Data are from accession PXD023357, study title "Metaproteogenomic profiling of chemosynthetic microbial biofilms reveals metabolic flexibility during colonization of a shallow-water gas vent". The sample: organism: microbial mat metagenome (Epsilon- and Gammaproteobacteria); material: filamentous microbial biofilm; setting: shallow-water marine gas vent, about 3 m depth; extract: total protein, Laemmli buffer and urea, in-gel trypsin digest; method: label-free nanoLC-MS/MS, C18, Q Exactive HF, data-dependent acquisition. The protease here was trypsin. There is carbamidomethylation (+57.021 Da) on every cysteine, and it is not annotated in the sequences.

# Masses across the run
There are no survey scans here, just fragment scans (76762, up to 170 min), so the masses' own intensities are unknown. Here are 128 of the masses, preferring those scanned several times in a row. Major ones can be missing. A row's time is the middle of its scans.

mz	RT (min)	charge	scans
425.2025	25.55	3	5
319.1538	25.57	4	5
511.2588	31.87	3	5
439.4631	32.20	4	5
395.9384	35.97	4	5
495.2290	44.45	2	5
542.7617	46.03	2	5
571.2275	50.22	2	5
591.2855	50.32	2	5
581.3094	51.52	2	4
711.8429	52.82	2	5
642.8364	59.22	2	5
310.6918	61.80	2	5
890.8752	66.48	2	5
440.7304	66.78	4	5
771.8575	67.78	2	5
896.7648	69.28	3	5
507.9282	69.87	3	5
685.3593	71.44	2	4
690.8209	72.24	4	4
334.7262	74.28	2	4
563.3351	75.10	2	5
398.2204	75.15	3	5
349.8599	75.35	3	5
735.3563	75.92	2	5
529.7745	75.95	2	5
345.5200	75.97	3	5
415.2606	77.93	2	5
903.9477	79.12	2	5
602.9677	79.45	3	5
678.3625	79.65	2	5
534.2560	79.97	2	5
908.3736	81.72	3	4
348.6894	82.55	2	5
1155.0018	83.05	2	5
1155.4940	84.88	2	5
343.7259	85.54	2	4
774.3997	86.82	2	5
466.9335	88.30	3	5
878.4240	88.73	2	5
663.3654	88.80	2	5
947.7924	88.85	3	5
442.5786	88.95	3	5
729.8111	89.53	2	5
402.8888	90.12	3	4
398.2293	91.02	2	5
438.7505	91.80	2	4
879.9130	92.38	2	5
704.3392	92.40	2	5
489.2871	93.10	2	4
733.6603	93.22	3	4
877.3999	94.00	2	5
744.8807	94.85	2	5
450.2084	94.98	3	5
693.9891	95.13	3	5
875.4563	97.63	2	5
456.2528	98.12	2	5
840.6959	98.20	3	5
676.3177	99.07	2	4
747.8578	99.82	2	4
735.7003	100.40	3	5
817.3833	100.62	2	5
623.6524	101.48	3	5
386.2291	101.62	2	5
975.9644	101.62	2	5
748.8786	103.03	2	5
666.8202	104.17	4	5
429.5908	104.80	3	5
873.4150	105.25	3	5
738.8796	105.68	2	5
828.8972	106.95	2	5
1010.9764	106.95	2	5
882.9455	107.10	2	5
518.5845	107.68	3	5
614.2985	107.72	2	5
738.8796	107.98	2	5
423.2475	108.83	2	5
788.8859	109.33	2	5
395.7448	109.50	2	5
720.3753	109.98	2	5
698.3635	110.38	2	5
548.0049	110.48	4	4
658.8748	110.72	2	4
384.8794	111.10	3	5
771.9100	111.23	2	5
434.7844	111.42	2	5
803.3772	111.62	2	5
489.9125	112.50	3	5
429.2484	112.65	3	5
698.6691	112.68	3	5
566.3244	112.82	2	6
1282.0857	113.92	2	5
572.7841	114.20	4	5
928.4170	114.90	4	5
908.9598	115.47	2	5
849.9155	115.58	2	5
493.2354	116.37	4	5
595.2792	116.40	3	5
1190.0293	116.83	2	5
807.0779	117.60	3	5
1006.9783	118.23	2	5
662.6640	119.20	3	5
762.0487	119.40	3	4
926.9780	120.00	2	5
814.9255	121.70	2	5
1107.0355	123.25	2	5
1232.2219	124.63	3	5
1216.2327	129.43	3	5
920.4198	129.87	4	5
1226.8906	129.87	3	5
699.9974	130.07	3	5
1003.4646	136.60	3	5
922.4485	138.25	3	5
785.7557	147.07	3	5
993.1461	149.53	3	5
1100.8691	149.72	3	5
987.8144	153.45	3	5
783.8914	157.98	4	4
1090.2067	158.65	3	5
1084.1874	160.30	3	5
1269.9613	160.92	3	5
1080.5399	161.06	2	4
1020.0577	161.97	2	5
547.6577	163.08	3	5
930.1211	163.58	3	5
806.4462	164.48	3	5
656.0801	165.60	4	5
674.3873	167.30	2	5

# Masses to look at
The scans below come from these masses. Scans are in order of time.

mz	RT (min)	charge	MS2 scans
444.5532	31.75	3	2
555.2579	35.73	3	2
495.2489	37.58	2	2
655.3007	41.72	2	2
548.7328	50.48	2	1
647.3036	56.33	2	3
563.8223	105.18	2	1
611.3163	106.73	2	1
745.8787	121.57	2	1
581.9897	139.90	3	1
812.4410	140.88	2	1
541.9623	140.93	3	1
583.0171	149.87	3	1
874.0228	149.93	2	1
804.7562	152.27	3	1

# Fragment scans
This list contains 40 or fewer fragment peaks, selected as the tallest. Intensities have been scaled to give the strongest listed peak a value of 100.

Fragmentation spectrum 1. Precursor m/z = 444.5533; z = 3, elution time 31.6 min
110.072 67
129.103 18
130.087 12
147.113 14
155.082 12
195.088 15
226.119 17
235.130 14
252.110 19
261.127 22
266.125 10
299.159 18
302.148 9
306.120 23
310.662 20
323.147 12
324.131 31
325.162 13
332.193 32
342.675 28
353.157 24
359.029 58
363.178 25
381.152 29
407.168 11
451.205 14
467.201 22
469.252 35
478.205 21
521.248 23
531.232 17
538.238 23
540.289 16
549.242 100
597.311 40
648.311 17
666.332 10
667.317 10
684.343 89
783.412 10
Interpreted peaks: y1 +K = 147.113 | y3 +NA = 332.193 | y4 +H = 469.252 | y4²⁺ = 235.130 | y5 +A = 540.289 | y6 +G = 597.311 | y6²⁺ = 299.159 | y7 +S = 684.343 | y7²⁺ = 342.675 | y8 +V = 783.412 | b3 +ADH = 324.131 | b4 +G = 381.152 | b5 +P = 478.205 | b6 +A = 549.242 | b7 +V = 648.311 | y1-H2O = 129.103 | y1-NH3 = 130.087 | y7-H2O = 666.332 | y7-NH3 = 667.317 | b3-H2O = 306.120 | b6-H2O = 531.232 | a4 = 353.157 | a6 = 521.248 | internal GP = 155.082 | internal HG = 195.088 | internal GPA = 226.119 | internal HN = 252.110 | internal GAH = 266.125 | internal AHN = 323.147 | internal HGPA = 363.178 | internal DHGP = 407.168 | imm. H = 110.072
Likeliest peptide: ADHGPAVSGAHNAK (99%)

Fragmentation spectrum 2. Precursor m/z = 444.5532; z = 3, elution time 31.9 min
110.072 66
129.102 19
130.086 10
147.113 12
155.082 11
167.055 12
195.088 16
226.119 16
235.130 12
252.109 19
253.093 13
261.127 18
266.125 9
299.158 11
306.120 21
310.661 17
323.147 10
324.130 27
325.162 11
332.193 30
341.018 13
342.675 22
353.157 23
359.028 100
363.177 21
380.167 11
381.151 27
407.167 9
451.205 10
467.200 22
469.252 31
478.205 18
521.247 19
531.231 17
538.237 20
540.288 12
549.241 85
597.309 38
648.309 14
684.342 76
The same precursor as scan 1 and at about the same time. The peaks in common include that scan's y3, y4, y4²⁺, y5, y6, y6²⁺, y7 and y7²⁺.
Interpreted peaks: y1 +K = 147.113 | y3 +NA = 332.193 | y4 +H = 469.252 | y4²⁺ = 235.130 | y5 +A = 540.288 | y6 +G = 597.309 | y6²⁺ = 299.158 | y7 +S = 684.342 | y7²⁺ = 342.675 | b3 +ADH = 324.130 | b4 +G = 381.151 | b5 +P = 478.205 | b6 +A = 549.241 | b7 +V = 648.309 | y1-H2O = 129.102 | y1-NH3 = 130.086 | b3-H2O = 306.120 | b6-H2O = 531.231 | a4 = 353.157 | a6 = 521.247 | internal GP = 155.082 | internal HG = 195.088 | internal GPA = 226.119 | internal HN = 252.109 | internal DH = 253.093 | internal GAH = 266.125 | internal AHN = 323.147 | internal HGPA = 363.177 | internal GAHN = 380.167 | internal DHGP = 407.167 | imm. H = 110.072
Likeliest peptide: ADHGPAVSGAHNAK (99%)

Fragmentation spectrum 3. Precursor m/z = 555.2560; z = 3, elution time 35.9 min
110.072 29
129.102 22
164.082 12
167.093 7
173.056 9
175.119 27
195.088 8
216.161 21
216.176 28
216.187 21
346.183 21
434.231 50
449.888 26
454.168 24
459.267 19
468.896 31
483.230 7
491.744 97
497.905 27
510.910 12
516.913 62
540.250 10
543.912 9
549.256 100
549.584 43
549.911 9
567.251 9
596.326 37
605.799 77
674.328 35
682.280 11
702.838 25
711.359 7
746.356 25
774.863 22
Interpreted peaks: y1 +R = 175.119 | y3 +GN = 346.183 | y4 +L = 459.267 | y5 +H = 596.326 | y6 +D = 711.359 | y7²⁺ +R = 434.231 | y8²⁺ +D = 491.744 | y9²⁺ +D = 549.256 | y10²⁺ +I = 605.799 | y11²⁺ +H = 674.328 | y12²⁺ +G = 702.838 | y12³⁺ = 468.896 | y13²⁺ +S = 746.356 | y13³⁺ = 497.905 | y14²⁺ +G = 774.863 | y14³⁺ = 516.913 | b2 +N(deam)G = 173.056 | b5 +SGH = 454.168 | b6 +I = 567.251 | b7 +D = 682.280 | y8-NH3²⁺ = 483.230 | y9-H2O²⁺ = 540.250 | parent-NH3³⁺ = 549.584 | internal GH-CO = 167.093 | internal GH = 195.088 | imm. H = 110.072
Likeliest peptide: N(deam)GSGHIDDRDHLGNR (99%)

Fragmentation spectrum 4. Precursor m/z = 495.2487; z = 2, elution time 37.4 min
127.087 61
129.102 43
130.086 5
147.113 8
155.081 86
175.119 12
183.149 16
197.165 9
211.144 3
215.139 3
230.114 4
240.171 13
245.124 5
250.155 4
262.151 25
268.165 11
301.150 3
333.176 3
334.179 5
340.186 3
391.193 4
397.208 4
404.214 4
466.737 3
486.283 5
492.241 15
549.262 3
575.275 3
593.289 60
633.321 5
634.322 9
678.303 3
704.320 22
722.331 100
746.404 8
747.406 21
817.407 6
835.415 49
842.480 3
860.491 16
Interpreted peaks: y1 +R = 175.119 | y2 +S = 262.151 | y3 +E = 391.193 | y4 +T = 492.241 | y5 +T = 593.289 | y6 +E = 722.331 | y7 +I = 835.415 | y8²⁺ +P = 466.737 | b2 +GP = 155.081 | b3 +I = 268.165 | b4 +E = 397.208 | y2-NH3 = 245.124 | y5-H2O = 575.275 | y6-H2O = 704.320 | y7-H2O = 817.407 | b3-H2O = 250.155 | a2 = 127.087 | a3 = 240.171 | internal PI-CO = 183.149 | internal PI = 211.144 | internal PIE = 340.186
Likeliest peptide: GPIETTESR (99%)

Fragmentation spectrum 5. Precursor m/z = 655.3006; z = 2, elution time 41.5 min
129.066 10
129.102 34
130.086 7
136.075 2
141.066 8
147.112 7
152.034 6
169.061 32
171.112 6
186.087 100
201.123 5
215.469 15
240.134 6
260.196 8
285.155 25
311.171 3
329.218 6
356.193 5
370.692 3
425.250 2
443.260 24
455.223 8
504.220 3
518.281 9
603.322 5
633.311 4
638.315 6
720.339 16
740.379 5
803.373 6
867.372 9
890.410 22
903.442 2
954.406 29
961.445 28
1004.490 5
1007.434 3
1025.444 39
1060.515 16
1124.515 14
Interpreted peaks: none made
Likeliest peptide: unidentified

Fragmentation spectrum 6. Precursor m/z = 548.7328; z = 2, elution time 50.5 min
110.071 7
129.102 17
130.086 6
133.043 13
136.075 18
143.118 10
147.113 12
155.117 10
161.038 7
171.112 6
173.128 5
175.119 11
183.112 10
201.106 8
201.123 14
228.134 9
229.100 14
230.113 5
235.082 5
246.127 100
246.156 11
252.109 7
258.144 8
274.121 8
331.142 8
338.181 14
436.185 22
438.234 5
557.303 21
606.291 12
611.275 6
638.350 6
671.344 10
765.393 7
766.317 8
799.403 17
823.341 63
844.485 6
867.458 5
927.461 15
Interpreted peaks: y1 +K = 147.113 | y3 +CE = 436.185 | y5 +GL = 606.291 | y6 +C = 766.317 | y7 +G = 823.341 | b2 +CI = 274.121 | b3 +G = 331.142 | y1-H2O = 129.102 | y1-NH3 = 130.086 | y2-H2O = 258.144 | a1 = 133.043 | a2 = 246.127 | internal IG-CO = 143.118 | internal IG = 171.112
Likeliest peptide: CIGCGLCEK (99%)

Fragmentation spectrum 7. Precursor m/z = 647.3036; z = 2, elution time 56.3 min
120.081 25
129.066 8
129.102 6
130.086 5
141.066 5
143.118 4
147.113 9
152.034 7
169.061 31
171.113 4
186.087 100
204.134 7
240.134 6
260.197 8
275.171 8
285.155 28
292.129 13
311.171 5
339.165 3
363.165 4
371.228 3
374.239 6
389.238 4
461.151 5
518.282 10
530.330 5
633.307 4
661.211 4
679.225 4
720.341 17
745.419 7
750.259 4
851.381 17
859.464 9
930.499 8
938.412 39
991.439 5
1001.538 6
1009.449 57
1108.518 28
Interpreted peaks: none made
Likeliest peptide: not identified

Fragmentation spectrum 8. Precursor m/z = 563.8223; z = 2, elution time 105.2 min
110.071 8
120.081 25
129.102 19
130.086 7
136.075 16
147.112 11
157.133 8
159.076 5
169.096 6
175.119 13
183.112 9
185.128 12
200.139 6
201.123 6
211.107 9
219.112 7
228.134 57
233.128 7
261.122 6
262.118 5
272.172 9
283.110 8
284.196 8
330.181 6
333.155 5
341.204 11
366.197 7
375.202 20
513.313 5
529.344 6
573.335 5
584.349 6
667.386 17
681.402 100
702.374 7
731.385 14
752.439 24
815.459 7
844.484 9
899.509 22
Interpreted peaks: y1 +R = 175.119 | y2 +P = 272.172 | y4 +IQ = 513.313 | y5 +A = 584.349 | y6 +P = 681.402 | y6²⁺ = 341.204 | y7 +A = 752.439 | y8 +F = 899.509 | b2 +LN = 228.134 | b3 +F = 375.202 | b2-NH3 = 211.107 | a2 = 200.139 | internal AI-CO = 157.133 | internal AP = 169.096 | internal AI = 185.128 | internal FA = 219.112 | internal NF = 262.118 | internal NFA = 333.155 | imm. F = 120.081
Likeliest peptide: LNFAPAIQPR (99%)

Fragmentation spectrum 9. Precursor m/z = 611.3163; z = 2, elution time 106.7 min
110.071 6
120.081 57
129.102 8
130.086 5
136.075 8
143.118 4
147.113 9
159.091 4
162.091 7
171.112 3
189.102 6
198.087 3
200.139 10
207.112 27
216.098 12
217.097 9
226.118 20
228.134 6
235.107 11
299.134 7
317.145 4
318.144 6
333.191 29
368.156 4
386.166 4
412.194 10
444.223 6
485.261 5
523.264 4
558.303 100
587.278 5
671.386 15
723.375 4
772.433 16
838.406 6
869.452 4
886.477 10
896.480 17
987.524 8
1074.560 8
Interpreted peaks: y1 +K = 147.113 | y2 +W = 333.191 | y4 +PQ = 558.303 | y5 +L = 671.386 | y6 +T = 772.433 | y7 +N = 886.477 | y8 +T = 987.524 | y9 +S = 1074.560 | b2 +FS = 235.107 | y1-H2O = 129.102 | y1-NH3 = 130.086 | y3-NH3 = 444.223 | y7-NH3 = 869.452 | y8-H2O²⁺ = 485.261 | b2-H2O = 217.097 | b3-H2O = 318.144 | a2 = 207.112 | internal TN-H2O = 198.087 | internal TN = 216.098 | internal PQ = 226.118 | internal TNT-H2O = 299.134 | internal TNT = 317.145 | internal PQW = 412.194 | imm. F = 120.081 | imm. W = 159.091
Likeliest peptide: FSTNTLPQWK (99%)

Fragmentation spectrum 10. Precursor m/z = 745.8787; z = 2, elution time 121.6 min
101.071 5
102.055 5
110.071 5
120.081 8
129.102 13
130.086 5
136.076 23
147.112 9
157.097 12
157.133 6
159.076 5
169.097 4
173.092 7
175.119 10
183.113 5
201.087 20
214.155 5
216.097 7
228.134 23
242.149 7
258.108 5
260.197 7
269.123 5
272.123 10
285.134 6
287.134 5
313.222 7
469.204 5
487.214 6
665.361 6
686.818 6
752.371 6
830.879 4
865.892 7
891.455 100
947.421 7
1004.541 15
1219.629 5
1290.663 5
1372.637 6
Interpreted peaks: y1 +R = 175.119 | y5 = 665.361 | y7 +PE = 891.455 | y8 +I = 1004.541 | y10 +SQ = 1219.629 | y11 +A = 1290.663 | b2 +AE = 201.087 | b3 +A = 272.123 | b5 +SQ = 487.214 | y2-NH3 = 287.134 | b5-H2O = 469.204 | a2 = 173.092 | internal AS = 159.076 | internal QI-CO = 214.155 | internal SQ = 216.097 | internal QI = 242.149 | imm. Q = 101.071 | imm. E = 102.055 | imm. F = 120.081
Likeliest peptide: AEASQIPETIFER (99%)

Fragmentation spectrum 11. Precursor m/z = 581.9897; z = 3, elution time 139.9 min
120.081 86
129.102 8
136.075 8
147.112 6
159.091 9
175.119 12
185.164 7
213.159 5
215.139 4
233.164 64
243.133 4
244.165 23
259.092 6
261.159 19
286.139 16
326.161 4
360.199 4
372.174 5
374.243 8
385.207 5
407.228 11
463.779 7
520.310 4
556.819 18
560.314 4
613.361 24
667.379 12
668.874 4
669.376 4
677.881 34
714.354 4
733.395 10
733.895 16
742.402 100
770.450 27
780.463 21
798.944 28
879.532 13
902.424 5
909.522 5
Interpreted peaks: y1 +R = 175.119 | y3 +AN = 360.199 | y5 +TV = 560.314 | y7 +PL = 770.450 | y8²⁺ +R = 463.779 | y9²⁺ +W = 556.819 | y10²⁺ +L = 613.361 | y11²⁺ +E = 677.881 | y12²⁺ +E = 742.402 | y13²⁺ +L = 798.944 | b2 +FL = 261.159 | y8-NH3 = 909.522 | y11-H2O²⁺ = 668.874 | y12-H2O²⁺ = 733.395 | y12-NH3²⁺ = 733.895 | a2 = 233.164 | internal LT = 215.139 | internal LE = 243.133 | internal EE = 259.092 | internal LEE = 372.174 | imm. F = 120.081 | imm. W = 159.091 | y11-H2O²⁺ iso1 = 669.376
Likeliest peptide: FLEELWRPLTVANR (99%)

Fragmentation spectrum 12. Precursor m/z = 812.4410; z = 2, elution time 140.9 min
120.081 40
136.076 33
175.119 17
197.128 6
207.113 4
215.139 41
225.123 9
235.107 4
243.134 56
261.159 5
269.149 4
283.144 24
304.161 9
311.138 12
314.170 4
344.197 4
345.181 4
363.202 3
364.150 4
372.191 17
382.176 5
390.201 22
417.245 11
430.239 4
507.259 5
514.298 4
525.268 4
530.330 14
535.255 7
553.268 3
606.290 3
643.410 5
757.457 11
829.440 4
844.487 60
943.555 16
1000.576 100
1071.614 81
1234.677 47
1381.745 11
Interpreted peaks: y1 +R = 175.119 | y2 +E = 304.161 | y3 +I = 417.245 | y4 +I = 530.330 | y5 +I = 643.410 | y6 +N = 757.457 | y7 +S = 844.487 | y8 +V = 943.555 | y9 +G = 1000.576 | y10 +A = 1071.614 | y11 +Y = 1234.677 | y12 +F = 1381.745 | b2 +EL = 243.134 | b3 +F = 390.201 | b4 +Y = 553.268 | b2-H2O = 225.123 | b3-H2O = 372.191 | b4-H2O = 535.255 | b5-H2O = 606.290 | a2 = 215.139 | a4 = 525.268 | internal YA-CO = 207.113 | internal YA = 235.107 | internal LF = 261.159 | internal FY-CO = 283.144 | internal FY = 311.138 | internal FYA = 382.176 | imm. F = 120.081 | imm. Y = 136.076
Likeliest peptide: ELFYAGVSNIIIER (99%)

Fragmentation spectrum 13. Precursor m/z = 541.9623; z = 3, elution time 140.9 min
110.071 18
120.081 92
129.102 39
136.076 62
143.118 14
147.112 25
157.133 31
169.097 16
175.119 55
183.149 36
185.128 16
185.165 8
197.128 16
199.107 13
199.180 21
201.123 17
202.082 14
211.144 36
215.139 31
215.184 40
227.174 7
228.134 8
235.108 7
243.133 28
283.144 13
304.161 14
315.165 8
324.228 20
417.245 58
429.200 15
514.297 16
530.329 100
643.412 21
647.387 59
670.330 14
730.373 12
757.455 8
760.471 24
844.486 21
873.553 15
The same neutral mass as scan 12, at another charge and at about the same time. Recurring here: that scan's b2, y1, y2, y3, y4, y5, y6 and y7.
Interpreted peaks: y1 +R = 175.119 | y2 +E = 304.161 | y3 +I = 417.245 | y4 +I = 530.329 | y5 +I = 643.412 | y6 +N = 757.455 | y7 +S = 844.486 | b2 +EL = 243.133 | a2 = 215.139 | internal II-CO = 199.180 | internal SN = 202.082 | internal II = 227.174 | internal NI = 228.134 | internal YA = 235.108 | internal SNI = 315.165 | imm. F = 120.081 | imm. Y = 136.076
Likeliest peptide: ELFYAGVSNIIIER (99%)
Probable co-eluting peptide: LPILPVYIR (2+, m/z 542.35): b2 = 211.144 | b3 = 324.228 | y5 = 647.387 | y6 = 760.471 | y7 = 873.553

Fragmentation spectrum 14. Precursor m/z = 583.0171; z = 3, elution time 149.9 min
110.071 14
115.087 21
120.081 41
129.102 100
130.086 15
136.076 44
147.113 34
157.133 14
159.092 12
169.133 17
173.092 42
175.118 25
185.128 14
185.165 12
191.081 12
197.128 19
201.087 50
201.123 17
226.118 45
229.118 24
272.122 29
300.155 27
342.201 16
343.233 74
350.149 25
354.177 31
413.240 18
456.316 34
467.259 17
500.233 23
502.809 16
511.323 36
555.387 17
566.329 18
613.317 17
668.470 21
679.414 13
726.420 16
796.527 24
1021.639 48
Interpreted peaks: y1 +K = 147.113 | y3 +PV = 343.233 | y4 +L = 456.316 | y5 +V = 555.387 | y6 +L = 668.470 | y7 +Q = 796.527 | y9 +PQ = 1021.639 | y9²⁺ = 511.323 | b2 +AE = 201.087 | b3 +A = 272.122 | b5 +LD = 500.233 | b6 +L = 613.317 | y1-H2O = 129.102 | y1-NH3 = 130.086 | y9-NH3²⁺ = 502.809 | a2 = 173.092 | internal AL-CO = 157.133 | internal PV-CO = 169.133 | internal AL = 185.128 | internal PV = 197.128 | internal LD-CO = 201.123 | internal PQ = 226.118 | internal LD = 229.118 | internal ALD = 300.155 | internal LDL = 342.201 | internal PQQ = 354.177 | internal ALDL = 413.240 | internal LPQQ = 467.259 | internal PQQLV = 566.329 | internal PQQLVL = 679.414
Likeliest peptide: AEALDLLPQQLVLPVK (99%)

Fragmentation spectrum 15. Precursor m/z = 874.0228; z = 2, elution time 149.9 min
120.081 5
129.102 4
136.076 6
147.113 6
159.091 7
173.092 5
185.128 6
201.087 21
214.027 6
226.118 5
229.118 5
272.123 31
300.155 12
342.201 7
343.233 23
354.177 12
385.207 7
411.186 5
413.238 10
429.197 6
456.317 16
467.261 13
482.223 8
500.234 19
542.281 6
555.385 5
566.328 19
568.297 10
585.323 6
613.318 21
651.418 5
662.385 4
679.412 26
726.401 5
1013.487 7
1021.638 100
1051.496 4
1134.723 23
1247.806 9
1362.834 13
Same neutral mass as scan 14, at another charge and at about the same time. Recurring here: that scan's b3, b5, b6, y1, y3, y4, y5 and y9.
Interpreted peaks: y1 +K = 147.113 | y3 +PV = 343.233 | y4 +L = 456.317 | y5 +V = 555.385 | y9 = 1021.638 | y10 +L = 1134.723 | y11 +L = 1247.806 | y12 +D = 1362.834 | b2 +AE = 201.087 | b3 +A = 272.123 | b4 +L = 385.207 | b5 +D = 500.234 | b6 +L = 613.318 | b7 +L = 726.401 | y1-H2O = 129.102 | b5-H2O = 482.223 | a2 = 173.092 | a6 = 585.323 | internal AL = 185.128 | internal PQ = 226.118 | internal LD = 229.118 | internal ALD = 300.155 | internal LDL = 342.201 | internal PQQ = 354.177 | internal ALDL = 413.238 | internal EALD = 429.197 | internal LPQQ = 467.261 | internal PQQLV = 566.328 | internal PQQLVL = 679.412
Likeliest peptide: AEALDLLPQQLVLPVK (99%)

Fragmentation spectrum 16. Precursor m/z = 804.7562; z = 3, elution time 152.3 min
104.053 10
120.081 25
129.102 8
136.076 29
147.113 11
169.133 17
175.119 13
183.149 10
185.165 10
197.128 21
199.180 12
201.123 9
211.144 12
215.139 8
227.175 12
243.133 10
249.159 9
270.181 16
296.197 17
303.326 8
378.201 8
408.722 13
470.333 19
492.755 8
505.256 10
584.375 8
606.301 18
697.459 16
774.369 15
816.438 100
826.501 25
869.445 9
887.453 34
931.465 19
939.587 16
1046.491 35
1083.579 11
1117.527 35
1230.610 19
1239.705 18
Interpreted peaks: y1 +R = 175.119 | y4 +CVA = 505.256 | y5 +T = 606.301 | y7 +PL = 816.438 | y7²⁺ = 408.722 | y8 +D = 931.465 | y9 +D = 1046.491 | y10 +A = 1117.527 | b2 +LL = 227.175 | b7 = 774.369 | b8 +I = 887.453 | b10 +PV = 1083.579 | b8-H2O = 869.445 | a2 = 199.180 | internal PV-CO = 169.133 | internal IP-CO = 183.149 | internal PV = 197.128 | internal IP = 211.144 | internal LT = 215.139 | imm. M = 104.053
Likeliest peptide: LLMEETGIPVIVADDPLTCVAR (45%) or LLMEETGIPVVIADDPLTCVAR (40%)
Another sequence also explains some of the peaks.

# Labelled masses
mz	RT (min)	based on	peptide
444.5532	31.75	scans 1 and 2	ADHGPAVSGAHNAK
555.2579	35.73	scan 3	N(deam)GSGHIDDRDHLGNR
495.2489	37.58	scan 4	GPIETTESR
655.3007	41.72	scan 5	unknown
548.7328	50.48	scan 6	CIGCGLCEK
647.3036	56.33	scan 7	unknown
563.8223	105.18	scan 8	LNFAPAIQPR
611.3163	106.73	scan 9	FSTNTLPQWK
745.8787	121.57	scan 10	AEASQIPETIFER
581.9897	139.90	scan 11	FLEELWRPLTVANR
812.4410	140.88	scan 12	ELFYAGVSNIIIER
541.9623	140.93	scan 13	ELFYAGVSNIIIER
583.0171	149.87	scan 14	AEALDLLPQQLVLPVK
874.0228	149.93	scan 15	AEALDLLPQQLVLPVK
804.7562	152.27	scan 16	LLMEETGIPVIVADDPLTCVAR (only a guess)